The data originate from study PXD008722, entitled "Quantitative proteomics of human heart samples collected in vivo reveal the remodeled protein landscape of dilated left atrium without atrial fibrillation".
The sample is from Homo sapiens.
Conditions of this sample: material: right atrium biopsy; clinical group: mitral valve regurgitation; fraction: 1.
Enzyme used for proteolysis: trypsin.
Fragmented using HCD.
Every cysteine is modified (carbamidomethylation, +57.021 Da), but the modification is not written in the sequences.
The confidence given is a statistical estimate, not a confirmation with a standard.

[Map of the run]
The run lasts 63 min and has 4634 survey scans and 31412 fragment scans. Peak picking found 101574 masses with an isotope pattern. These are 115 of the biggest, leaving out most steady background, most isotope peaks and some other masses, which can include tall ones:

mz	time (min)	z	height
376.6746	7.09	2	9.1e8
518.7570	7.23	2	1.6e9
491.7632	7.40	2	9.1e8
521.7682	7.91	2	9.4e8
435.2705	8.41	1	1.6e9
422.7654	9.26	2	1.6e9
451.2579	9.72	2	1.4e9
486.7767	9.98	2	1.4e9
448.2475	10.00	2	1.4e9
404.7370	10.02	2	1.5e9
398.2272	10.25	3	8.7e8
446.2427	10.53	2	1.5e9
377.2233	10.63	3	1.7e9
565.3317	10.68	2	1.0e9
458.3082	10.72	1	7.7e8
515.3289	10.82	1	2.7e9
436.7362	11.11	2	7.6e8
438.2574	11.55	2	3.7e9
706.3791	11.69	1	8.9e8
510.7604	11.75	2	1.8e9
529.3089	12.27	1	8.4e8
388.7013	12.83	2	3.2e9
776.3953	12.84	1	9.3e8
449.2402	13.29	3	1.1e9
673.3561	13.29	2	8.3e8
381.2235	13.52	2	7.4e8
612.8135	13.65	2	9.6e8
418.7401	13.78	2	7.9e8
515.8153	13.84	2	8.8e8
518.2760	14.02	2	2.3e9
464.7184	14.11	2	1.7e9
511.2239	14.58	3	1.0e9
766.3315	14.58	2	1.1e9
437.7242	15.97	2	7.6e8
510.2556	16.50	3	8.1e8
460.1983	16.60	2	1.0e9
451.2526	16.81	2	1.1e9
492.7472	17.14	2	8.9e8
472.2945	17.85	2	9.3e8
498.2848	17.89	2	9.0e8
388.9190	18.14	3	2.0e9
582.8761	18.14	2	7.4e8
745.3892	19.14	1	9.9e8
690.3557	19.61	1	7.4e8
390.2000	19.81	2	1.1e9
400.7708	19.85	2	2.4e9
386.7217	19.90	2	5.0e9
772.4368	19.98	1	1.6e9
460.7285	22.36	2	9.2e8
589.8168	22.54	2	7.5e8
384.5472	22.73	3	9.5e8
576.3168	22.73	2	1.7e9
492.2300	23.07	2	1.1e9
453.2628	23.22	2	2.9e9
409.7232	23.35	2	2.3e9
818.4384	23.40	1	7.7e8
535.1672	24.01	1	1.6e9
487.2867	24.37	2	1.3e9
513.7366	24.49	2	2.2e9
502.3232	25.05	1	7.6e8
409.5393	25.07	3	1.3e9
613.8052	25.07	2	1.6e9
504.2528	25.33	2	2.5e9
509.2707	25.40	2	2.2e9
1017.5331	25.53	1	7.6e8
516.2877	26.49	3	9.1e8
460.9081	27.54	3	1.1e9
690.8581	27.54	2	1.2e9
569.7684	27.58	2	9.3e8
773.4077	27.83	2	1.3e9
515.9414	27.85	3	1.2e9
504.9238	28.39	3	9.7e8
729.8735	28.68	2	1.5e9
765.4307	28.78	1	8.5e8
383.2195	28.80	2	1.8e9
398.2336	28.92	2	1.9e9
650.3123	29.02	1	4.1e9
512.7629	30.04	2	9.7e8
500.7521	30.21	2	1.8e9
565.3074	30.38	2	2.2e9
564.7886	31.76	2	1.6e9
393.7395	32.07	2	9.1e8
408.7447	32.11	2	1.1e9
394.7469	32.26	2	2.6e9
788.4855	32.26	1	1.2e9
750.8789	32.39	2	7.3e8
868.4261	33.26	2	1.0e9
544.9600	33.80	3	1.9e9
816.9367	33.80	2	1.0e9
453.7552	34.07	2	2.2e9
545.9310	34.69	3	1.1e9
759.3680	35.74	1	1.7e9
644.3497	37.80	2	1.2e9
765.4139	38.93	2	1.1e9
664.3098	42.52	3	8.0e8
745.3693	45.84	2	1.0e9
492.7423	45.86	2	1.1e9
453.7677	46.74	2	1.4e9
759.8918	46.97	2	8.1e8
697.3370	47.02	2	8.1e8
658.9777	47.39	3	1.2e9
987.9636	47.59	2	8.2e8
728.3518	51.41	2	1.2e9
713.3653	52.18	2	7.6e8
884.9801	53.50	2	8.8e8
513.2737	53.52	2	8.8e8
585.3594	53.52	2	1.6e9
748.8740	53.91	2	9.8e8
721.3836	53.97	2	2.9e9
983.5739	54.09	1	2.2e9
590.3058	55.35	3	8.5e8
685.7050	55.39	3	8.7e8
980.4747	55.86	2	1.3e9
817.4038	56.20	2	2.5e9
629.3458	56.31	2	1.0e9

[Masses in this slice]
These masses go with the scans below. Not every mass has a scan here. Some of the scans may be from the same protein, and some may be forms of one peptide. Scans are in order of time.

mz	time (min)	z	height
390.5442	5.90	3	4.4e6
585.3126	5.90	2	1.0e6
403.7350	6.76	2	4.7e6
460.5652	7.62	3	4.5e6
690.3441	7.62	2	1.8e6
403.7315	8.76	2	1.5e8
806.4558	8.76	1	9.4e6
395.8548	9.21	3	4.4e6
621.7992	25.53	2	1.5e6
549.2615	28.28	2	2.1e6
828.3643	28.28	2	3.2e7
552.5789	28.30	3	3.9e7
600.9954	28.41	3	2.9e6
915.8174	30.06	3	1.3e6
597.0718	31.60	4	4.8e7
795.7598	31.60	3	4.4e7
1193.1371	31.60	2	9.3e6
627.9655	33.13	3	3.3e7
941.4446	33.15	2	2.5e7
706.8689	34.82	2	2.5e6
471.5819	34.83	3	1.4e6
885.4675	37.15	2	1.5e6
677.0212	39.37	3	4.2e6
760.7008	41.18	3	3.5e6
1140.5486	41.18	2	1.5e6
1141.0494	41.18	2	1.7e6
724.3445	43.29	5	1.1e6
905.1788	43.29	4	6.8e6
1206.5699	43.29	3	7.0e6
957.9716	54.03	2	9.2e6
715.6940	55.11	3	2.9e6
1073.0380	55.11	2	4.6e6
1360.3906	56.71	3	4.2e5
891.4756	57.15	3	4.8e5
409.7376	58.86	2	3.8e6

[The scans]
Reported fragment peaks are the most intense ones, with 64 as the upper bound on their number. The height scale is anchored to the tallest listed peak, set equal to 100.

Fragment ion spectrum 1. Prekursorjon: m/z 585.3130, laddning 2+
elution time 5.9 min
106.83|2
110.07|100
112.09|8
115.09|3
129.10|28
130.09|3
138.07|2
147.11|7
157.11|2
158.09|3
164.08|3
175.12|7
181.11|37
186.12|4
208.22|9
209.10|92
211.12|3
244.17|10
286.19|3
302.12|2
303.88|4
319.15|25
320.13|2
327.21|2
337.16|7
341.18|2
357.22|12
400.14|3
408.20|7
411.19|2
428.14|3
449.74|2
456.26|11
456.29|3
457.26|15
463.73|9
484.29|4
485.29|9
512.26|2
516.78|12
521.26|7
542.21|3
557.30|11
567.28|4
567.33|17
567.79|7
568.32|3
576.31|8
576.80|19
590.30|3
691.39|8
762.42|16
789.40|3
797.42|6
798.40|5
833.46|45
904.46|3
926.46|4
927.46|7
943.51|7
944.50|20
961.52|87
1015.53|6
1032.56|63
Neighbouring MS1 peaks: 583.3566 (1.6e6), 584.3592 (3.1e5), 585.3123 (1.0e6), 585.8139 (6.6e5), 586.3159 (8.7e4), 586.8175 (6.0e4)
Suggested sequence: HAQAAYRQPK (firm)
Source protein: Titin (TTN, Q8WZ42)
Matched peaks:
110.07	imm H
209.10	b2+
961.52	y8+
1032.56	y9+
833.46	y7+
181.11	a2+
129.10	y1-H2O+
319.15	b3-H2O+
944.50	y8-NH3+
576.80	prec-NH3++
762.42	y6+
516.78	y9++
244.17	y2+
463.73	b8++
576.31	prec-H2O++
691.39	y5+
112.09	imm R-NH3
147.11	y1+
408.20	b4+
337.16	b3+
1015.53	y9-NH3+
798.40	b7+
926.46	b8+
130.09	y1-NH3+
512.26	b9++
320.13	b3-NH3+

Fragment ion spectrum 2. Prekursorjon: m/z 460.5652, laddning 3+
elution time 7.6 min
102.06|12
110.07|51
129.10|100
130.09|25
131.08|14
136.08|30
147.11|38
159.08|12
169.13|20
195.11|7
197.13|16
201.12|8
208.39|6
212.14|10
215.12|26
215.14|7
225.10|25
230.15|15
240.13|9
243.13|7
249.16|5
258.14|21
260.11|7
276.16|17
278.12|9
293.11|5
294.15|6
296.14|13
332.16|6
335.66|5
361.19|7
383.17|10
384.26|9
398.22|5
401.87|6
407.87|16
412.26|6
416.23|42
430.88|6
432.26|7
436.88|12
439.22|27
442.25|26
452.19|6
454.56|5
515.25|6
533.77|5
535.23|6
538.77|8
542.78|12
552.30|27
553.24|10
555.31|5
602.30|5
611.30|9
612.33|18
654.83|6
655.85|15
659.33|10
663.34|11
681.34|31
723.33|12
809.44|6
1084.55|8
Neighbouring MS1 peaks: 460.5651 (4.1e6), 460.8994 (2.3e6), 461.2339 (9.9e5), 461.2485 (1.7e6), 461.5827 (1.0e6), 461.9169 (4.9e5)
Suggested sequence: ASHSSTKELYEK (firm)
Source protein: Titin (TTN, Q8WZ42)
Matched peaks:
129.10	y1-H2O+
110.07	imm H
147.11	y1+
681.34	y5+
136.08	imm Y
552.30	y4+
439.22	y3+
130.09	y1-NH3+
225.10	int(SH)
258.14	y2-H2O+
276.16	y2+
407.87	y10+++
230.15	int(TK)
131.08	a2+
296.14	b3+
159.08	b2+
436.88	y11+++
542.78	y9++
102.06	imm E
663.34	y5-H2O+
553.24	b6-H2O+
212.14	int(TK-H2O)
383.17	b4+
611.30	y10++
278.12	b3-H2O+
1084.55	y9+
243.13	int(EL)
215.14	int(EL-CO)
452.19	b5-H2O+
654.83	y11++
809.44	y6+
293.11	int(YE)
454.56	prec-H2O+++
602.30	y10-H2O++
533.77	y9-H2O++

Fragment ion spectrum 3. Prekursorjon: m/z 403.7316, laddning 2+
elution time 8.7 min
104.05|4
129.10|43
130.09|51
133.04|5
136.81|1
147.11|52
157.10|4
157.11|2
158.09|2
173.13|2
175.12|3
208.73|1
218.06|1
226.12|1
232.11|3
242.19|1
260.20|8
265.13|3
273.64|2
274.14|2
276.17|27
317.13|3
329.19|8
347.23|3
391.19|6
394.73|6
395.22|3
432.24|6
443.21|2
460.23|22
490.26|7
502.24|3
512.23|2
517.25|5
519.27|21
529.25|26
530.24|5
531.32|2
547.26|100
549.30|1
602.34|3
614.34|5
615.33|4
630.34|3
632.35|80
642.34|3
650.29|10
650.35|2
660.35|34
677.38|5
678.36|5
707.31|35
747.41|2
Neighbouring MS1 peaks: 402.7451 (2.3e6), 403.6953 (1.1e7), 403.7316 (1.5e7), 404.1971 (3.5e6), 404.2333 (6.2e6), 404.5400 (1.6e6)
Suggested sequence: RTAMSIK (firm)
Source protein: Titin (TTN, Q8WZ42)
Matched peaks:
547.26	b5+
632.35	a6+
147.11	y1+
130.09	y1-NH3+
129.10	y1-H2O+
660.35	b6+
529.25	b5-H2O+
460.23	b4+
519.27	a5+
329.19	b3+
260.20	y2+
394.73	prec-H2O++
432.24	a4+
530.24	b5-NH3+
104.05	imm M
347.23	y3+
395.22	prec-NH3++
642.34	b6-H2O+
265.13	b5-H2O++
274.14	b5++
650.35	y6+
443.21	b4-NH3+
242.19	y2-H2O+
549.30	y5+

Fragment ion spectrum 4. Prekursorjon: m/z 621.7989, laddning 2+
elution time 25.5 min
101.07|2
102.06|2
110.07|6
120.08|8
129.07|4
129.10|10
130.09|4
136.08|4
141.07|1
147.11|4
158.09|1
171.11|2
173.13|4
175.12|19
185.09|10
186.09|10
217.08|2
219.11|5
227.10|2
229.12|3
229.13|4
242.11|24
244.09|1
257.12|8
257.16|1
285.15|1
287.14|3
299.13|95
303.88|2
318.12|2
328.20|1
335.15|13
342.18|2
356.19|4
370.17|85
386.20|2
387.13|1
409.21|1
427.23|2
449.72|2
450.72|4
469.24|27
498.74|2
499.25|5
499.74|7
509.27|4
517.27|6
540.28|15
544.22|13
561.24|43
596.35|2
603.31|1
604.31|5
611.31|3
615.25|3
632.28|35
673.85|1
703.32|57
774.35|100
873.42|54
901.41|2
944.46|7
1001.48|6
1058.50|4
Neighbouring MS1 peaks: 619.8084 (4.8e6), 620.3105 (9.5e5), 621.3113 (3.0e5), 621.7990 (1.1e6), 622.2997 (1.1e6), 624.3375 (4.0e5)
Suggested sequence: (+42.01)-AAGGAVAAAPECR (firm)
Source protein: Muskelin (MKLN1, Q9UL63)
Matched peaks:
774.35	y7+
299.13	b4+
370.17	b5+
703.32	y6+
873.42	y8+
561.24	y4+
632.28	y5+
469.24	b6+
242.11	b3+
175.12	y1+
540.28	b7+
544.22	y4-NH3+
335.15	y2+
186.09	int(AGG)
185.09	b2+
257.12	int(AGGA)
944.46	y9+
1001.48	y10+
1058.50	y11+
129.07	int(AG)
615.25	y5-NH3+
611.31	b8+
342.18	a5+
318.12	y2-NH3+
101.07	int(AG-CO)
171.11	int(AV)
102.06	imm E
227.10	int(PE)
158.09	y1-NH3+
387.13	int(PEC)
285.15	int(GGAV)

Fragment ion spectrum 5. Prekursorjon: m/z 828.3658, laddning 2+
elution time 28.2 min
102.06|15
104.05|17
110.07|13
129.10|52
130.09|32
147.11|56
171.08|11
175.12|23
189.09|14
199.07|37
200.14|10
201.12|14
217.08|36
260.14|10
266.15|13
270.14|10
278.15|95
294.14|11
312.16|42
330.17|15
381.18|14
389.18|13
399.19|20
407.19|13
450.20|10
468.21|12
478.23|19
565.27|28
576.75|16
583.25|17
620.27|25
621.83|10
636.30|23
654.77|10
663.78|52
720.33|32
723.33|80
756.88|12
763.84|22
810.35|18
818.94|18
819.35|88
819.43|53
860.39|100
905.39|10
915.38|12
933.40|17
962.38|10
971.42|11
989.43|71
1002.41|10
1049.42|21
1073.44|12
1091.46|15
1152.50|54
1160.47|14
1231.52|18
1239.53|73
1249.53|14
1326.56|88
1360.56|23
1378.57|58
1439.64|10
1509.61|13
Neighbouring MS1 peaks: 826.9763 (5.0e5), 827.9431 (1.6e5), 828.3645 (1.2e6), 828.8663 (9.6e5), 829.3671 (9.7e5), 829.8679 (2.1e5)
Suggested sequence: ESLSSYEHSASAEMK (firm)
Source protein: Titin (TTN, Q8WZ42)
Matched peaks:
860.39	y8+
278.15	y2+
819.35	prec-H2O++
1326.56	y12+
723.33	y7+
1239.53	y11+
989.43	y9+
1378.57	b13+
147.11	y1+
1152.50	y10+
129.10	y1-H2O+
663.78	y12++
312.16	b3-H2O+
199.07	b2-H2O+
217.08	b2+
720.33	y13++
130.09	y1-NH3+
565.27	y5+
620.27	y11++
1360.56	b13-H2O+
636.30	y6+
763.84	y14++
399.19	b4-H2O+
478.23	y4+
1231.52	b12-H2O+
104.05	imm M
933.40	b8+
576.75	y10++
330.17	b3+
102.06	a1+
1091.46	b10+
1160.47	b11-H2O+
189.09	a2+
1249.53	b12+
201.12	int(SL)
110.07	imm H
407.19	y3+
389.18	y3-H2O+
1509.61	b14+
915.38	b8-H2O+
1073.44	b10-H2O+
971.42	y9-H2O+
1002.41	b9-H2O+
260.14	y2-H2O+
654.77	y12-H2O++
1439.64	y13+

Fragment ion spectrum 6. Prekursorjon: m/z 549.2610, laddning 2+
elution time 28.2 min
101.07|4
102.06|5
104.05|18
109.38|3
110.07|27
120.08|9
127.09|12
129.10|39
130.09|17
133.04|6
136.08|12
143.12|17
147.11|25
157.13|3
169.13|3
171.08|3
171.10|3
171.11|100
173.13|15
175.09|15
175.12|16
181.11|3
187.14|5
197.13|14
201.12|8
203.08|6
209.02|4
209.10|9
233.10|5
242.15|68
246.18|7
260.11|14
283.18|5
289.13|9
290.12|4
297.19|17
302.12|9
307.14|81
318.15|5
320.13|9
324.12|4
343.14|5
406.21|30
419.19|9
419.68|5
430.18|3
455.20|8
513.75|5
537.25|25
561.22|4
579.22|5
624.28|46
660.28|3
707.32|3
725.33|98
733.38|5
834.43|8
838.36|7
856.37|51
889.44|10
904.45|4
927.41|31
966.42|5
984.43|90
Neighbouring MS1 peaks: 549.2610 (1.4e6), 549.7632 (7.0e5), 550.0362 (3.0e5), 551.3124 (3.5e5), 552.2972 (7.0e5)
Suggested sequence: LGAMTSMVCK (firm)
Source protein: Ribokinase (RBKS, Q9H477)
Matched peaks:
171.11	b2+
725.33	y6+
984.43	y9+
307.14	y2+
242.15	b3+
856.37	y7+
624.28	y5+
129.10	y1-H2O+
927.41	y8+
406.21	y3+
537.25	y4+
147.11	y1+
104.05	imm M
143.12	a2+
130.09	y1-NH3+
175.09	int(AM-CO)
260.11	int(VC)
289.13	y2-H2O+
302.12	int(MTS-H2O)
419.19	int(TSMV)
320.13	int(MTS)
455.20	y8-H2O++
838.36	y7-H2O+
133.04	imm C(cam)
203.08	int(AM)
419.68	y7-H2O++
966.42	y9-H2O+
233.10	int(MT)
318.15	int(SMV)
290.12	y2-NH3+
707.32	y6-H2O+

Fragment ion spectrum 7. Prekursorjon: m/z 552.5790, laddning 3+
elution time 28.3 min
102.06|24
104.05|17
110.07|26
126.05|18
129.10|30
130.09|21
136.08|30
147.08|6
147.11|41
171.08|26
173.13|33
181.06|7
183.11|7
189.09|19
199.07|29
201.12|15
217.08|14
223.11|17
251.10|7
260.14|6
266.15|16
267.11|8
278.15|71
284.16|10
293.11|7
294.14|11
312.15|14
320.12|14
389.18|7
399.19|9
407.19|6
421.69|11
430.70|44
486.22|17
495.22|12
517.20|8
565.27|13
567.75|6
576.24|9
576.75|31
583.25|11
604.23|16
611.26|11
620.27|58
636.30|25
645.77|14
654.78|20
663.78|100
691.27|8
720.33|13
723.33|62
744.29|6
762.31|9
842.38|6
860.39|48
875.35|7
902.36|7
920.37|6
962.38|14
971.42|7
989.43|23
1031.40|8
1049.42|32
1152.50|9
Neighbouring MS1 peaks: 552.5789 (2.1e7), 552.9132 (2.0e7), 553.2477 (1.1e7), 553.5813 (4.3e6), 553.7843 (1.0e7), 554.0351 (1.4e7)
The same neutral mass as scan 5, in a different charge state and at about the same time. Recurring here: scan 5's y7+, y8+, y9+, y10+, y10++, y11++, y12++ and y13++.
Suggested sequence: ESLSSYEHSASAEMK (firm)
Source protein: Titin (TTN, Q8WZ42)
Matched peaks:
663.78	y12++
278.15	y2+
723.33	y7+
620.27	y11++
860.39	y8+
430.70	y8++
147.11	y1+
173.13	int(SL-CO)
576.75	y10++
129.10	y1-H2O+
136.08	imm Y
199.07	b2-H2O+
110.07	imm H
636.30	y6+
102.06	a1+
989.43	y9+
130.09	y1-NH3+
654.78	y12-H2O++
189.09	a2+
104.05	imm M
223.11	int(SY-CO)
486.22	b5-H2O+
201.12	int(SL)
217.08	b2+
312.15	b3-H2O+
565.27	y5+
720.33	y13++
495.22	y9++
421.69	y8-H2O++
611.26	y11-H2O++
399.19	b4-H2O+
1152.50	y10+
267.11	int(EH)
517.20	int(SYEH)
251.10	int(SY)
971.42	y9-H2O+
293.11	int(YE)
183.11	int(SL-H2O)
389.18	y3-H2O+
567.75	y10-H2O++
260.14	y2-H2O+
842.38	y8-H2O+
407.19	y3+

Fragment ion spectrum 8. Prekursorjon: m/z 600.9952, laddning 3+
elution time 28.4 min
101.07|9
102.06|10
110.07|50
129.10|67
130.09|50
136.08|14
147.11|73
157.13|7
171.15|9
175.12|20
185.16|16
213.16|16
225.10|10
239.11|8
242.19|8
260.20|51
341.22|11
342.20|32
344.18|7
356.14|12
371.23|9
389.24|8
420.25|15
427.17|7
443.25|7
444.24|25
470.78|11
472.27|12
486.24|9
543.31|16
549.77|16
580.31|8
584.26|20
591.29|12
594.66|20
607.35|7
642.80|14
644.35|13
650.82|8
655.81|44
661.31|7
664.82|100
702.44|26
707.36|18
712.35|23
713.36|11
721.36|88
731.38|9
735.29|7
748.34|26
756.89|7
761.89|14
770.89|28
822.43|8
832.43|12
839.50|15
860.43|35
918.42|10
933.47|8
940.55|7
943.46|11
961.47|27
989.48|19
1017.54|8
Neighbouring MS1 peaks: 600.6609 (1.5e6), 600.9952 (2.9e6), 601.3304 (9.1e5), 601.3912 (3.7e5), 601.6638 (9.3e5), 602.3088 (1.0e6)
Suggested sequence: RAMIATSETHTELVIK isolated at M+1 (firm)
Source protein: Titin (TTN, Q8WZ42)
Matched peaks:
664.82	b12++
721.36	b13++
147.11	y1+
129.10	y1-H2O+
260.20	y2+
130.09	y1-NH3+
110.07	imm H
655.81	b12-H2O++
860.43	b8+
342.20	int(ELV)
770.89	b14++
961.47	b9+
702.44	y6+
712.35	b13-H2O++
594.66	prec-H2O+++
213.16	int(LV)
543.31	b5+
185.16	int(LV-CO)
549.77	b10++
839.50	y7+
420.25	y7++
761.89	b14-H2O++
644.35	b6+
472.27	b4+
832.43	a8+
591.29	b11-H2O++
943.46	b9-H2O+
470.78	y8++
102.06	imm E
731.38	b7+
242.19	y2-H2O+
933.47	a9+
239.11	int(TH)
822.43	y15++
940.55	y8+
344.18	int(TEL)
443.25	int(TELV)

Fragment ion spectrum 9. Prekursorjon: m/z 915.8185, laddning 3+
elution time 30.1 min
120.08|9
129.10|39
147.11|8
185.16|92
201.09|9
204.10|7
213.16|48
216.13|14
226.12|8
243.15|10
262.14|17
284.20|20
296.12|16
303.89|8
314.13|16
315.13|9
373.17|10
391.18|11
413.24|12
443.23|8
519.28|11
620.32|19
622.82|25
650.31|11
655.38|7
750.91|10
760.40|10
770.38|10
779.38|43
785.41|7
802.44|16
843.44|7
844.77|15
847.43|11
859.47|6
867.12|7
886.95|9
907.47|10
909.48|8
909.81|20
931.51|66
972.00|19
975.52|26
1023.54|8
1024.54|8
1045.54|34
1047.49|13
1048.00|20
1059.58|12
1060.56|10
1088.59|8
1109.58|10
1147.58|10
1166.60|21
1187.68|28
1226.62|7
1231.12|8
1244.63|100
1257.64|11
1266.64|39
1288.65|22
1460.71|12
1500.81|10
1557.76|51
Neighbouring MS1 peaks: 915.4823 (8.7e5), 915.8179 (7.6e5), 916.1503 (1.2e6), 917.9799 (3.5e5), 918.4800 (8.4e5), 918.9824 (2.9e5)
Suggested sequence: VIAENKFGLSKPSEPSEPTITKEDK isolated at M+1 (firm)
Source protein: Titin (TTN, Q8WZ42)
Matched peaks:
1244.63	y11+
185.16	a2+
931.51	y8+
1557.76	y14+
213.16	b2+
779.38	y14++
129.10	y1-H2O+
1266.64	y23++
1045.54	y19++
1187.68	b11+
622.82	y11++
1166.60	y21++
284.20	b3+
909.81	prec-NH3+++
620.32	y5+
972.00	y18++
262.14	y2+
296.12	int(PSE-H2O)
314.13	int(PSE)
802.44	b7+
844.77	y23+++
216.13	int(SK)
1460.71	y13+
413.24	b4+
1059.58	b10+
519.28	y4+
391.18	y3+
1257.64	y23-H2O++
243.15	int(NK)
1109.58	y20++
1500.81	b14+
907.47	b17++
373.17	y3-H2O+
1147.58	y10+
770.38	y14-H2O++
750.91	b14++
201.09	int(AE)
886.95	y16++
315.13	int(AEN)
120.08	imm F
909.48	prec-H2O+++
147.11	y1+
443.23	int(AENK)
1231.12	y22++
655.38	b6+
785.41	b7-NH3+
843.44	y15++
1226.62	y11-H2O+
859.47	b8+

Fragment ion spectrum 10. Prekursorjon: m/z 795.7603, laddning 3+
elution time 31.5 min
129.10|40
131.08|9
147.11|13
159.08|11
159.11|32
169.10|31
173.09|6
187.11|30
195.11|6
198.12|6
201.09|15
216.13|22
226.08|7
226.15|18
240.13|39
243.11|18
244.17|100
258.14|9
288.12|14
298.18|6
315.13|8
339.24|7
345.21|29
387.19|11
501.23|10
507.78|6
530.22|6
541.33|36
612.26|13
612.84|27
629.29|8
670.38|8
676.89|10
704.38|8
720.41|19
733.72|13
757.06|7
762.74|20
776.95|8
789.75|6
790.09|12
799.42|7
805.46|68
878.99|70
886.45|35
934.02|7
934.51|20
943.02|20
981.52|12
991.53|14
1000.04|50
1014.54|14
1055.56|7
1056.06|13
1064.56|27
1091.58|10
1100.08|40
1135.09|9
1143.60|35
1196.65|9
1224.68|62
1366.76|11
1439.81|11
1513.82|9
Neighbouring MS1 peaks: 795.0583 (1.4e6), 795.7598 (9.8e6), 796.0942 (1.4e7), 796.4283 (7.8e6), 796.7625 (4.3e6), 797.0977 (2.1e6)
Suggested sequence: VSAENQFGISKPLKSEEPVTPK (firm)
Source protein: Titin (TTN, Q8WZ42)
Matched peaks:
244.17	y2+
878.99	y16++
805.46	y15++
1224.68	y11+
1000.04	y18++
1100.08	y20++
129.10	y1-H2O+
240.13	b3-H2O+
541.33	y5+
886.45	y8+
1143.60	y21++
159.11	a2+
169.10	b2-H2O+
187.11	b2+
345.21	y3+
1064.56	y19++
612.84	y11++
216.13	int(SK)
762.74	y21+++
934.51	y17-NH3++
943.02	y17++
720.41	y13++
226.15	y2-H2O+
243.11	int(NQ)
201.09	int(AE)
1014.54	y9+
991.53	y18-NH3++
288.12	int(SAE)
612.26	b6-NH3+
147.11	y1+
733.72	y20+++
1056.06	y19-NH3++
790.09	prec-NH3+++
159.08	int(SA)
1439.81	y13+
387.19	b4+
501.23	b5+
1091.58	y20-NH3++
676.89	y12++
258.14	b3+
1135.09	y21-NH3++
131.08	int(SA-CO)
629.29	b6+
315.13	int(AEN)
670.38	y6+
776.95	y14++
799.42	y7+
339.24	int(KPL)
934.02	y17-H2O++
1055.56	y19-H2O++
198.12	int(SK-H2O)
507.78	y9++
298.18	int(PVT)
173.09	int(AE-CO)
789.75	prec-H2O+++

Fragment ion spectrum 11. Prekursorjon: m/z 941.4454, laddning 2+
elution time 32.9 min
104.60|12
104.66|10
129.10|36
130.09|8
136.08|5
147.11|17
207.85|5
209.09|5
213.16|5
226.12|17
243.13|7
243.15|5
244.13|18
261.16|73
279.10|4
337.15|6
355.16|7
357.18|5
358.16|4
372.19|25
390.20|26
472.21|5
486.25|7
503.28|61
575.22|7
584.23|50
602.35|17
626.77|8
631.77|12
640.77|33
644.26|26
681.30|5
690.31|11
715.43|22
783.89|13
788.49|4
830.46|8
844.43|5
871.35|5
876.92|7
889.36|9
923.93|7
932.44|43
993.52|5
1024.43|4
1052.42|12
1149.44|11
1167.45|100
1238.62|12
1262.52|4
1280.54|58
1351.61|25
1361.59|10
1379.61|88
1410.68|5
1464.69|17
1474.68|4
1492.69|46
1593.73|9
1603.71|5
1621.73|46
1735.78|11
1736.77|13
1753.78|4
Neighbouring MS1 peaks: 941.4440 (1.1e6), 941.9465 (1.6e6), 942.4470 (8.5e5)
Suggested sequence: EADRGDSGTYDLVLENK (firm)
Source protein: Titin (TTN, Q8WZ42)
Matched peaks:
1167.45	b11+
1379.61	b13+
261.16	y2+
503.28	y4+
1280.54	b12+
584.23	b11++
1621.73	b15+
1492.69	b14+
932.44	prec-H2O++
129.10	y1-H2O+
640.77	b12++
390.20	y3+
644.26	b6+
372.19	y3-H2O+
1351.61	a13+
715.43	y6+
244.13	y2-NH3+
1464.69	a14+
602.35	y5+
147.11	y1+
1736.77	b16+ isotope
783.89	y14++
631.77	b12-H2O++
1052.42	b10+
1238.62	y11+
690.31	b13++
1149.44	b11-H2O+
1735.78	b16+
1361.59	b13-H2O+
889.36	b9+
1593.73	a15+
130.09	y1-NH3+
830.46	y7+
486.25	y4-NH3+
876.92	y16++
243.13	int(LE)
575.22	b11-H2O++
871.35	b9-H2O+
681.30	b13-H2O++
472.21	b4+
136.08	imm Y
243.15	y2-H2O+
1603.71	b15-H2O+
993.52	y8+
1410.68	y13+
357.18	int(LEN)
213.16	int(LV)
1262.52	b12-H2O+
1474.68	b14-H2O+
279.10	int(YD)
1024.43	a10+

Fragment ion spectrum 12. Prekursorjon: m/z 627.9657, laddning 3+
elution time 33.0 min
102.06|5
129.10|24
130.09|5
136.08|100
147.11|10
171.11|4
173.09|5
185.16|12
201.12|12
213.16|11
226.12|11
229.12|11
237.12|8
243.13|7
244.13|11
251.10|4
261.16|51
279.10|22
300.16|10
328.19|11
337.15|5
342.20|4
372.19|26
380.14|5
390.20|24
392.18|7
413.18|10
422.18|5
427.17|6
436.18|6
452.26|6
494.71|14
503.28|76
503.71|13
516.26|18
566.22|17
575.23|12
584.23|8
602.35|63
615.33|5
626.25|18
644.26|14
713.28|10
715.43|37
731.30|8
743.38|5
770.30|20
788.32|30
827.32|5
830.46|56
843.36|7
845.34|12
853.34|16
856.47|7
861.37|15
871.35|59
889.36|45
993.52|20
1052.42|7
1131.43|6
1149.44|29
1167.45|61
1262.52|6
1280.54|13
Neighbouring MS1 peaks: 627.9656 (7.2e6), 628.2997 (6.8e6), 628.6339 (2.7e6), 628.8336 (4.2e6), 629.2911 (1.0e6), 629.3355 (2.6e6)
Same neutral mass as scan 11, in a different charge state and at about the same time. Recurring here: that scan's y1+, y2+, y3+, y4+, y5+, y6+, y7+ and y8+.
Suggested sequence: EADRGDSGTYDLVLENK (firm)
Source protein: Titin (TTN, Q8WZ42)
Matched peaks:
136.08	imm Y
503.28	y4+
602.35	y5+
1167.45	b11+
871.35	b9-H2O+
830.46	y7+
261.16	y2+
889.36	b9+
715.43	y6+
788.32	b8+
1149.44	b11-H2O+
372.19	y3-H2O+
390.20	y3+
129.10	y1-H2O+
279.10	int(YD)
993.52	y8+
770.30	b8-H2O+
626.25	b6-H2O+
861.37	a9+
644.26	b6+
1280.54	b12+
185.16	int(LV-CO)
575.23	b11-H2O++
201.12	int(DL-CO)
213.16	int(LV)
244.13	y2-NH3+
229.12	int(DL)
328.19	int(DLV)
713.28	b7-H2O+
147.11	y1+
731.30	b7+
584.23	b11++
1052.42	b10+
392.18	int(YDL)
243.13	int(LE)
436.18	b9-H2O++
1262.52	b12-H2O+
380.14	int(TYD)
173.09	a2+
130.09	y1-NH3+
102.06	a1+
251.10	int(YD-CO)
342.20	int(VLE)

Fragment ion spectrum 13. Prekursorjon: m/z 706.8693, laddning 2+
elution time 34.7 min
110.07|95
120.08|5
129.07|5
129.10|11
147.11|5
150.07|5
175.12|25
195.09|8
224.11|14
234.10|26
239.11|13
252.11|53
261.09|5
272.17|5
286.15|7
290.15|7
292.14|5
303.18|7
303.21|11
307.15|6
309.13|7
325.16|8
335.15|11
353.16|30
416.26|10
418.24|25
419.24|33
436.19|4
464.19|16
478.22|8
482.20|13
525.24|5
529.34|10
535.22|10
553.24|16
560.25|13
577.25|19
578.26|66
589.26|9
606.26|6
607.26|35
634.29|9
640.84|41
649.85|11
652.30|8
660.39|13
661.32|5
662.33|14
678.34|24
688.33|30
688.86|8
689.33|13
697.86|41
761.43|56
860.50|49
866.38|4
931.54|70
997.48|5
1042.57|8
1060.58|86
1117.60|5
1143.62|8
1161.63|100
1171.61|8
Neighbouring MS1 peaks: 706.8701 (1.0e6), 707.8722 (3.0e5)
Suggested sequence: GGHTEAVTMLLQR (firm)
Source protein: 60 kDa lysophospholipase (ASPG, Q86U10)
Matched peaks:
1161.63	y10+
110.07	imm H
1060.58	y9+
931.54	y8+
761.43	y6+
252.11	b3+
860.50	y7+
640.84	y11-H2O++
697.86	prec-H2O++
353.16	b4+
234.10	b3-H2O+
175.12	y1+
464.19	b5-H2O+
553.24	b6+
224.11	a3+
239.11	int(HT)
660.39	y5+
482.20	b5+
649.85	y11++
335.15	b4-H2O+
535.22	b6-H2O+
529.34	y4+
416.26	y3+
634.29	b7-H2O+
1143.62	y10-H2O+
652.30	b7+
195.09	int(GH)
325.16	a4+
1042.57	y9-H2O+
286.15	y2-NH3+
303.18	y2+
525.24	a6+
997.48	b10+
866.38	b9-H2O+

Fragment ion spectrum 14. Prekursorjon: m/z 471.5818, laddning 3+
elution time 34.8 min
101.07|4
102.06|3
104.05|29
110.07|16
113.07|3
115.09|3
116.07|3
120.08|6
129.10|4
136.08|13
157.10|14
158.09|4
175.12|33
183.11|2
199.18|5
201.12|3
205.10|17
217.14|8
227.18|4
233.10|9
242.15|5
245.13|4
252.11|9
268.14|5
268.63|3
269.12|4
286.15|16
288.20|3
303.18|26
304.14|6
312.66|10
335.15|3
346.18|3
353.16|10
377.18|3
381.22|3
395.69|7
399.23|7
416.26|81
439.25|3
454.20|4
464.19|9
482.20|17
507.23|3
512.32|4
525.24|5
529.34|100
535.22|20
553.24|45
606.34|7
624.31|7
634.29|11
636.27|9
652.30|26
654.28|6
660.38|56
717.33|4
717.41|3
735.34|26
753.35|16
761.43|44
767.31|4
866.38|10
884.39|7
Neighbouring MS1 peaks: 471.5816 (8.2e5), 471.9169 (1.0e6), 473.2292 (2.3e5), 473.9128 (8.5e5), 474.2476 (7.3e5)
The same neutral mass as scan 13, at another charge and at about the same time. Recurring here: that scan's b6+, b7+, y1+, y2+, y3+, y4+, y5+ and y6+.
Suggested sequence: GGHTEAVTMLLQR (firm)
Source protein: 60 kDa lysophospholipase (ASPG, Q86U10)
Matched peaks:
529.34	y4+
416.26	y3+
660.38	y5+
553.24	b6+
761.43	y6+
175.12	y1+
104.05	imm M
735.34	b8-H2O+
652.30	b7+
303.18	y2+
535.22	b6-H2O+
482.20	b5+
205.10	int(TM-CO)
753.35	b8+
110.07	imm H
286.15	y2-NH3+
634.29	b7-H2O+
353.16	b4+
866.38	b9-H2O+
252.11	b3+
233.10	int(TM)
464.19	b5-H2O+
217.14	int(ML-CO)
624.31	a7+
399.23	y3-NH3+
884.39	b9+
242.15	int(LQ)
199.18	int(LL-CO)
525.24	a6+
101.07	imm Q
158.09	y1-NH3+
512.32	y4-NH3+
245.13	int(ML)
227.18	int(LL)
454.20	a5+
335.15	b4-H2O+
377.18	b8++
201.12	int(VT)
381.22	y6++
102.06	imm E
346.18	int(TML)
183.11	int(VT-H2O)

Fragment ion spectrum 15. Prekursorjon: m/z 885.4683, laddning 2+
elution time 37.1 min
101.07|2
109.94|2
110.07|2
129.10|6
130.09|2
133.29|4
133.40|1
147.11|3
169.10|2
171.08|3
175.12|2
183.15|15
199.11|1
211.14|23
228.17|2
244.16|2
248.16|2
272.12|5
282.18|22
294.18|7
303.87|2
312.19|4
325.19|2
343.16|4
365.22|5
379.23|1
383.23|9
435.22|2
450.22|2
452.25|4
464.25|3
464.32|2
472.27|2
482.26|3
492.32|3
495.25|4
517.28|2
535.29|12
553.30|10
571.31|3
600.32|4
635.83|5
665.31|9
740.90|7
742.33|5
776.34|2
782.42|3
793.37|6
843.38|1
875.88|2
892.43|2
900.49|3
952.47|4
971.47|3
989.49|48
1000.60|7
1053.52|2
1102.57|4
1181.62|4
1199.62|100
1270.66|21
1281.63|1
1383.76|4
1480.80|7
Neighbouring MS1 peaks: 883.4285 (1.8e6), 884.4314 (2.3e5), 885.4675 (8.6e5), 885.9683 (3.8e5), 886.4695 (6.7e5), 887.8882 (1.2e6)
Suggested sequence: TSTPLAPLPVQSQSDTK (firm)
Source protein: [F-actin]-monooxygenase MICAL3 (MICAL3, Q7RTP6)
Matched peaks:
1199.62	y11+
989.49	y9+
211.14	int(PL)
282.18	int(PLA)
1270.66	y12+
183.15	int(PL-CO)
553.30	b6-H2O+
383.23	int(TPLA)
665.31	y6+
1480.80	y14+
740.90	y14++
294.18	int(TPL-H2O)
129.10	y1-H2O+
793.37	y7+
272.12	b3-H2O+
635.83	y12++
1102.57	y10+
600.32	y11++
1181.62	y11-H2O+
312.19	int(TPL)
495.25	y9++
1383.76	y13+
971.47	y9-H2O+
571.31	b6+
492.32	int(PLAPL)
782.42	y15-H2O++
171.08	b2-H2O+
147.11	y1+
482.26	b5-H2O+
325.19	int(PVQ)
248.16	y2+
776.34	y7-NH3+
892.43	y8+
130.09	y1-NH3+
450.22	y4+
169.10	int(AP)
101.07	imm Q
379.23	int(PLAP)
199.11	int(TP)

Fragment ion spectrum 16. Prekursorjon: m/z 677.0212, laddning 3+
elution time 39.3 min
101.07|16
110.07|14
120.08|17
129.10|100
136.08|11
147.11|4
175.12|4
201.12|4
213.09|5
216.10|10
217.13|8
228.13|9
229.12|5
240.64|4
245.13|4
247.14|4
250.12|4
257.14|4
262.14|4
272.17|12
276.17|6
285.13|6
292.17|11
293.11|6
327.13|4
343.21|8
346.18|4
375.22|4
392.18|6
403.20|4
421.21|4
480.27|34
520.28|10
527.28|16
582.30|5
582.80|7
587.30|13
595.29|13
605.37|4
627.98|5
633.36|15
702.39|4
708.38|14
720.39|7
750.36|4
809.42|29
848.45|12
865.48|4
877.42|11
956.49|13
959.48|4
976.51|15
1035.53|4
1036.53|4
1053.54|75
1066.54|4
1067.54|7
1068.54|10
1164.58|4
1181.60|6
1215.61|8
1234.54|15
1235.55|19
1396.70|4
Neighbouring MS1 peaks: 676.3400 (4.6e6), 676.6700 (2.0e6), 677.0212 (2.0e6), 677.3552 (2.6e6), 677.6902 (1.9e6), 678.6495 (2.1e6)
Suggested sequence: KYEVLSQQPFTLDHAPR (firm)
Source protein: Titin (TTN, Q8WZ42)
Matched peaks:
1053.54	y9+
480.27	y4+
809.42	y7+
120.08	imm F
527.28	y9++
101.07	imm Q
976.51	b8+
633.36	b5+
110.07	imm H
708.38	y6+
595.29	y5+
956.49	y8+
272.17	y2+
848.45	b7+
136.08	imm Y
292.17	b2+
216.10	int(SQ)
520.28	b4+
343.21	y3+
217.13	int(PF-CO)
720.39	b6+
582.80	y10-NH3++
293.11	int(YE)
392.18	int(YEV)
1181.60	y10+
582.30	y10-H2O++
229.12	int(EV)
240.64	y4++
1036.53	y9-H2O+ isotope
421.21	b3+
605.37	a5+
702.39	b6-H2O+
1035.53	y9-H2O+
175.12	y1+
245.13	int(PF)
346.18	y6-NH3++
201.12	int(LS)
403.20	b3-H2O+
1164.58	y10-NH3+
1396.70	y12+
959.48	b8-NH3+

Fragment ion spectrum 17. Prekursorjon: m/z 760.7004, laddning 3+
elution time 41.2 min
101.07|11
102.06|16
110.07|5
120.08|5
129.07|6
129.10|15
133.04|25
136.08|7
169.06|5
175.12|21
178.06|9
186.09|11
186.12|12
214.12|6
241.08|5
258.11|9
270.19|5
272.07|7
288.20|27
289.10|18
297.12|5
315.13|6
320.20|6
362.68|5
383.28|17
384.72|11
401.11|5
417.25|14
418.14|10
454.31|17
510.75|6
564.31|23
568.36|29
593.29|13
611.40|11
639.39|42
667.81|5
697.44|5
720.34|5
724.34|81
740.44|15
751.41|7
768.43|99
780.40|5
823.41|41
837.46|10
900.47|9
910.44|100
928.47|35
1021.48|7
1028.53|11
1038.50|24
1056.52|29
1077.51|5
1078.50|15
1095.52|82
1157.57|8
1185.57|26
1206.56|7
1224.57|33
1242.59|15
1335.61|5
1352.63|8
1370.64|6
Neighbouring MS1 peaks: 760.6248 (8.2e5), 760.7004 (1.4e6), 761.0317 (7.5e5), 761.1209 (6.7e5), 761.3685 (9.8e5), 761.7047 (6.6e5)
Suggested sequence: RLLANAECQEGQSVCFEIR (firm)
Source protein: Titin (TTN, Q8WZ42)
Matched peaks:
910.44	y7+
768.43	b7+
1095.52	y9+
724.34	y5+
639.39	b6+
823.41	y6+
928.47	b8+
1224.57	y10+
1056.52	b9+
568.36	b5+
288.20	y2+
1185.57	b10+
133.04	imm C(cam)
1038.50	y8+
564.31	y4+
175.12	y1+
289.10	int(CQ)
454.31	b4+
383.28	b3+
102.06	imm E
1242.59	b11+
1078.50	y9-NH3+
740.44	a7+
417.25	y3+
593.29	b10++
611.40	a6+
384.72	b7++
101.07	imm Q
1028.53	a9+
186.09	int(AN)
418.14	int(ECQ)
900.47	a8+
258.11	int(QE)
1157.57	a10+
1352.63	y11+
1206.56	y10-H2O+
1021.48	y8-NH3+
751.41	b7-NH3+
320.20	b6++
1370.64	b12+
510.75	y8-H2O++
315.13	int(NAE)
297.12	int(NAE-H2O)
270.19	b2+
1077.51	y9-H2O+
1335.61	y11-NH3+
362.68	y5++
120.08	imm F
720.34	b13-H2O++
667.81	y11-H2O++

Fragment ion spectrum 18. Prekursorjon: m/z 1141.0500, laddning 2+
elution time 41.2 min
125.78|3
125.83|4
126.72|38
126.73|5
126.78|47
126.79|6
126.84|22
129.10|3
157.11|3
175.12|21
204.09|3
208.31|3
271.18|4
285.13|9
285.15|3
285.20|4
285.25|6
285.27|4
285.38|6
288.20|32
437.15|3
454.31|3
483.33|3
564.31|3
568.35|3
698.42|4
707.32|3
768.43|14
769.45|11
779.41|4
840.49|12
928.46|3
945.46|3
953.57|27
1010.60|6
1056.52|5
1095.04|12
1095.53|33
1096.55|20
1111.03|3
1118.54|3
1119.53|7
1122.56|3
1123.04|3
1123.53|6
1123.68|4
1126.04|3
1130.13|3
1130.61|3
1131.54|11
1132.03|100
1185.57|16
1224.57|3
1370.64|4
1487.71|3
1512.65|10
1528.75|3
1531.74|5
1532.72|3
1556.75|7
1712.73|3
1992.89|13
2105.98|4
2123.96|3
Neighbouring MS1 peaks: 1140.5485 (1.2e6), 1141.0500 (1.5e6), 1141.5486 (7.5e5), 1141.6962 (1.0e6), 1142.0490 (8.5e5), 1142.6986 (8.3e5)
Suggested sequence: RLLANAECQEGQSVCFEIR isolated at M+1 (firm)
Source protein: Titin (TTN, Q8WZ42)
Matched peaks:
1132.03	prec-NH3++
1095.53	y9+
288.20	y2+
175.12	y1+
1185.57	b10+
768.43	b7+
1992.89	b17+
1131.54	prec-H2O++
1512.65	y12+
1556.75	b14+
1056.52	b9+
1370.64	b12+
271.18	y2-NH3+
2105.98	b18+
928.46	b8+
2123.96	y18+
564.31	y4+
707.32	y5-NH3+
1712.73	y14+
1224.57	y10+
437.15	int(CFE)
1528.75	a14+
454.31	b4+
157.11	y1-H2O+
568.35	b5+

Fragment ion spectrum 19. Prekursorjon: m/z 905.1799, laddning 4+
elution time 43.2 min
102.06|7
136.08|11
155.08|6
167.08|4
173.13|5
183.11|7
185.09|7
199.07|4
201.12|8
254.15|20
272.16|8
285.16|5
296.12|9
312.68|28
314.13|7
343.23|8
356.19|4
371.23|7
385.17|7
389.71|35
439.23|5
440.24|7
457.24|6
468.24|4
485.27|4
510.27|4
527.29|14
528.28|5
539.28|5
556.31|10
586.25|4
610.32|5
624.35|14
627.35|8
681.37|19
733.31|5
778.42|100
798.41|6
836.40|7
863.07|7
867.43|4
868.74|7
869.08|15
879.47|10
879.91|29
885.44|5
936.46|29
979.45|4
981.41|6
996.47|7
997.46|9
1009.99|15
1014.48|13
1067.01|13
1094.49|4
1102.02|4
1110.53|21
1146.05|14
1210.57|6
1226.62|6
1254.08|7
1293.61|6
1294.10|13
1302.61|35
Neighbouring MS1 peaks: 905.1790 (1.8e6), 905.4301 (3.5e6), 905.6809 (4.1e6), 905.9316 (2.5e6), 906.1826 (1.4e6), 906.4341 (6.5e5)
Suggested sequence: VTAVNAAGNSEPSEASNFISCREPSYTPGPPSAPR (firm)
Source protein: Titin (TTN, Q8WZ42)
Matched peaks:
778.42	y8+
389.71	y8++
1302.61	y24++
936.46	y17++
879.91	y16++
312.68	y6++
1110.53	y20++
254.15	b3-H2O+
681.37	y7+
1009.99	y18++
869.08	y24+++ isotope
624.35	y6+
1146.05	y21++
527.29	y5+
1067.01	y19++
1014.48	b11+
1294.10	y24-NH3++
136.08	imm Y
879.47	y9+
556.31	b6+
296.12	int(SEP-H2O)
997.46	b11-NH3+
343.23	a4+
272.16	b3+
627.35	b7+
201.12	b2+
868.74	y24+++
996.47	b11-H2O+
102.06	imm E
185.09	int(PS)
183.11	b2-H2O+
314.13	int(SEP)
385.17	int(PSEA)
836.40	y15++
371.23	b4+
440.24	y9++
1254.08	y23++
1226.62	y12+
155.08	int(PG)
1293.61	y24-H2O++
798.41	b9+
1210.57	y22++
539.28	b6-NH3+
885.44	b10+
173.13	a2+
610.32	b7-NH3+
285.16	int(AVN)
485.27	b5+
167.08	int(PS-H2O)
468.24	b5-NH3+
356.19	int(AVNA)
1102.02	y20-NH3++
867.43	b10-H2O+
510.27	y5-NH3+
586.25	int(PSEASN)

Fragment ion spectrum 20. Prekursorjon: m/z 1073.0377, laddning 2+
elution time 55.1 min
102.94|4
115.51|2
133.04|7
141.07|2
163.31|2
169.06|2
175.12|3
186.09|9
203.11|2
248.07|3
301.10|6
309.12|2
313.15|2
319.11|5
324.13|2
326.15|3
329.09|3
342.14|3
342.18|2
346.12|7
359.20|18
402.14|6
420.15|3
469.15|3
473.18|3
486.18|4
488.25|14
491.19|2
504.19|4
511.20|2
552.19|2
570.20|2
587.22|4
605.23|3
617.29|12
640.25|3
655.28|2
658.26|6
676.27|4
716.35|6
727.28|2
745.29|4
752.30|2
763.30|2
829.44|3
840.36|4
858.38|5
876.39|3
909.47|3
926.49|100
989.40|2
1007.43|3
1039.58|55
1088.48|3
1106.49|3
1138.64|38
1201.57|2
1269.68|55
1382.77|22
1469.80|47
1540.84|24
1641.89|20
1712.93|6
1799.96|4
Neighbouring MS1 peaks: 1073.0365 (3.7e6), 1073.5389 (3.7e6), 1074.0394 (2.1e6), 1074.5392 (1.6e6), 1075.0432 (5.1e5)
Suggested sequence: GQCSATASLMVLPLVEEPSR (firm)
Source protein: Titin (TTN, Q8WZ42)
Matched peaks:
926.49	y8+
1269.68	y11+
1039.58	y9+
1469.80	y13+
1138.64	y10+
1540.84	y14+
1382.77	y12+
1641.89	y15+
359.20	y3+
488.25	y4+
617.29	y5+
186.09	b2+
346.12	b3+
133.04	imm C(cam)
716.35	y6+
658.26	b7-H2O+
1712.93	y16+
301.10	int(CSA-H2O)
858.38	b9-H2O+
319.11	int(CSA)
1799.96	y17+
587.22	b6-H2O+
504.19	b5+
745.29	b8-H2O+
486.18	b5-H2O+
676.27	b7+
1088.48	b11-H2O+
420.15	int(CSAT)
876.39	b9+
248.07	int(CS)
1106.49	b11+
605.23	b6+
1007.43	b10+
175.12	y1+
329.09	b3-NH3+
829.44	y7+
909.47	y8-NH3+
763.30	b8+
169.06	b2-NH3+
342.18	y3-NH3+
1201.57	b12-H2O+

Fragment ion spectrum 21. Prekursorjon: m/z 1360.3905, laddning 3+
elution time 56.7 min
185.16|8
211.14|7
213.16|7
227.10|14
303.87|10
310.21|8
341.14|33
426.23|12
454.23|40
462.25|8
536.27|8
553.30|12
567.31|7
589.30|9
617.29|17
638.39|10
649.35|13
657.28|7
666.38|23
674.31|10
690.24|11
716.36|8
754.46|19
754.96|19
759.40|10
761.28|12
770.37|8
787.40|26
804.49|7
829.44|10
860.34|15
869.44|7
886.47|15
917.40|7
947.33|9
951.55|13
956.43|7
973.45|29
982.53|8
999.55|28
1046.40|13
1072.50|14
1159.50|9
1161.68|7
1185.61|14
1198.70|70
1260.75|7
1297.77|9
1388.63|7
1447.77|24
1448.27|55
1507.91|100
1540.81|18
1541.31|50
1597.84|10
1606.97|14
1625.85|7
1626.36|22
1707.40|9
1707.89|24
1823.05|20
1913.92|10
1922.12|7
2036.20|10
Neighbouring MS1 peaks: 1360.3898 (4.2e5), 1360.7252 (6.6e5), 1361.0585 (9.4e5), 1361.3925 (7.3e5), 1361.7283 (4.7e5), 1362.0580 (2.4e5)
Suggested sequence: VLPENIYGIGEPCETSDAVLVSEVPLVPAKLEVVDVTK (good)
Source protein: Titin (TTN, Q8WZ42)
Matched peaks:
1507.91	y14+
1198.70	y11+
1448.27	y27++ isotope
1541.31	y29++ isotope
454.23	int(LPEN)
341.14	int(PEN)
999.55	b9+
1447.77	y27++
1707.89	y32++ isotope
666.38	b6+
1626.36	y31++ isotope
1823.05	y17+
754.96	y14++ isotope
754.46	y14++
1540.81	y29++
617.29	int(PENIY)
886.47	b8+
1185.61	b11+
1606.97	y15+
227.10	int(PE)
649.35	b6-NH3+
553.30	b5+
690.24	int(PCETSD)
829.44	b7+
674.31	int(PENIYG)
638.39	a6+
1297.77	y12+
1707.40	y32++
462.25	y4+
982.53	b9-NH3+
310.21	b3+
536.27	b5-NH3+
185.16	a2+
213.16	b2+
869.44	b8-NH3+
211.14	int(LP)
1625.85	y31++
1922.12	y18+

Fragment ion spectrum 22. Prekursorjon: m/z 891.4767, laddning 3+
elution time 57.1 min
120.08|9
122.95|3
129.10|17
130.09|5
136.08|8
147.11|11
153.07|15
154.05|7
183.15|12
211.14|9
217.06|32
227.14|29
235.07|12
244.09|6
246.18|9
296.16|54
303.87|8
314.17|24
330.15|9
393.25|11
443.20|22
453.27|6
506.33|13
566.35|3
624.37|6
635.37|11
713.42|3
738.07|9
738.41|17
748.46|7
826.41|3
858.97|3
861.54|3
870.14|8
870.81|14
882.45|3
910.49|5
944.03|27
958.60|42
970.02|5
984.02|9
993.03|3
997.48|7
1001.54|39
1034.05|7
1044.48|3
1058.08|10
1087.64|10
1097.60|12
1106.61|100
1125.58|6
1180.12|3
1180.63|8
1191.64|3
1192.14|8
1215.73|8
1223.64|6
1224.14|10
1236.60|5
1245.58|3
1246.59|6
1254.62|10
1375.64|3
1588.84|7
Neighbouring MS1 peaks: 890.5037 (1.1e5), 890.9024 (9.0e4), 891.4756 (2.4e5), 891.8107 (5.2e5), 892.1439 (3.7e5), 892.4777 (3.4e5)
Suggested sequence: unknown

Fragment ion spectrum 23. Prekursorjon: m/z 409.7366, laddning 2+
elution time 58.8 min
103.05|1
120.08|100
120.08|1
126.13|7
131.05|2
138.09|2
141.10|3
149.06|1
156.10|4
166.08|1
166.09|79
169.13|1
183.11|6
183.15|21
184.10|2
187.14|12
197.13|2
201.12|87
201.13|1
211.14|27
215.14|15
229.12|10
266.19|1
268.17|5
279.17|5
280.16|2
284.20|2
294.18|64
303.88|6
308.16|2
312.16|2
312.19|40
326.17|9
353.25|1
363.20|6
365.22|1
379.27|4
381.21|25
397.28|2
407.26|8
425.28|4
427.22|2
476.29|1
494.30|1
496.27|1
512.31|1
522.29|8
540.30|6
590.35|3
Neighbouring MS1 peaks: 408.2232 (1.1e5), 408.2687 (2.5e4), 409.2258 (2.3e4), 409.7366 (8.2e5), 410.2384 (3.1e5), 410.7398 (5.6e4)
Suggested sequence: DLPLTLF (fair)
Source protein: Ribokinase (RBKS, Q9H477), if the peptide is right
Matched peaks:
120.08	imm F
201.12	a2+
166.09	y1+
294.18	int(PLT-H2O)
312.19	int(PLT)
211.14	int(LP)
183.15	int(LP-CO)
215.14	int(LT)
187.14	int(LT-CO)
229.12	b2+
326.17	b3+
522.29	b5-H2O+
540.30	b5+
279.17	y2+
425.28	int(LPLT)
590.35	y5+
197.13	int(LT-H2O)
308.16	b3-H2O+
512.31	a5+

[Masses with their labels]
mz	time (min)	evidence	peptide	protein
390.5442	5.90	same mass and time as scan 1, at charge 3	HAQAAYRQPK	TTN
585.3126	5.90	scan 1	HAQAAYRQPK	TTN
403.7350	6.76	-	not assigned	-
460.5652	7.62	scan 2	ASHSSTKELYEK	TTN
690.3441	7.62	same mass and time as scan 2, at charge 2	ASHSSTKELYEK	TTN
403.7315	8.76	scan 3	RTAMSIK	TTN
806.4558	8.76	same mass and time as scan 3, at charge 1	RTAMSIK	TTN
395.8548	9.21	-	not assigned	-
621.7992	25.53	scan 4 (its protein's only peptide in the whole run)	(+42.01)-AAGGAVAAAPECR	MKLN1 (rests on one peptide)
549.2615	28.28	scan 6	LGAMTSMVCK	RBKS
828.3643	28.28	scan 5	ESLSSYEHSASAEMK	TTN
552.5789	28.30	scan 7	ESLSSYEHSASAEMK	TTN
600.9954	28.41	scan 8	RAMIATSETHTELVIK isolated at M+1	TTN
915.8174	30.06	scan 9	VIAENKFGLSKPSEPSEPTITKEDK isolated at M+1	TTN
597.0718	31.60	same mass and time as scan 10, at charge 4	VSAENQFGISKPLKSEEPVTPK	TTN
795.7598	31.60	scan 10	VSAENQFGISKPLKSEEPVTPK	TTN
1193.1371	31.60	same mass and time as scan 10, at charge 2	VSAENQFGISKPLKSEEPVTPK	TTN
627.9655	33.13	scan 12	EADRGDSGTYDLVLENK	TTN
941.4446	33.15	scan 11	EADRGDSGTYDLVLENK	TTN
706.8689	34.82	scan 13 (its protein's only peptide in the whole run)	GGHTEAVTMLLQR	ASPG (rests on one peptide)
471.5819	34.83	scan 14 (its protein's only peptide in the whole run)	GGHTEAVTMLLQR	ASPG (rests on one peptide)
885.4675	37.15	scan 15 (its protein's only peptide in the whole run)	TSTPLAPLPVQSQSDTK	MICAL3 (rests on one peptide)
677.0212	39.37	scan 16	KYEVLSQQPFTLDHAPR	TTN
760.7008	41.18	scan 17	RLLANAECQEGQSVCFEIR	TTN
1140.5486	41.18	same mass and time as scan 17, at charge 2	RLLANAECQEGQSVCFEIR	TTN
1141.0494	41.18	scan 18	RLLANAECQEGQSVCFEIR isolated at M+1	TTN
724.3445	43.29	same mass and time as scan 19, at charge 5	VTAVNAAGNSEPSEASNFISCREPSYTPGPPSAPR	TTN
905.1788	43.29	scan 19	VTAVNAAGNSEPSEASNFISCREPSYTPGPPSAPR	TTN
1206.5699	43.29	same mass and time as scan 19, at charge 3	VTAVNAAGNSEPSEASNFISCREPSYTPGPPSAPR	TTN
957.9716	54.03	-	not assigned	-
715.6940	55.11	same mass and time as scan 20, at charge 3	GQCSATASLMVLPLVEEPSR	TTN
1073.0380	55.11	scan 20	GQCSATASLMVLPLVEEPSR	TTN
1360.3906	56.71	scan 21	VLPENIYGIGEPCETSDAVLVSEVPLVPAKLEVVDVTK	TTN
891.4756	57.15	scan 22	not assigned	-
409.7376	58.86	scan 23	DLPLTLF (uncertain)	RBKS, if the peptide is right

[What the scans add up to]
- Scans 1, 2, 3, 5, 7, 8, 9, 10, 11, 12, 16, 17, 18, 19, 20 and 21: 13 peptides of Titin (TTN, Q8WZ42). These scans cover residues 30242-30276, 30538-30575, 31107-31139, 31229-31250, 31445-31451, 32121-32145, 32166-32177, 32726-32744, 33109-33118, 33286-33302, 33450-33464 and 34140-34159 of its 34350 residues.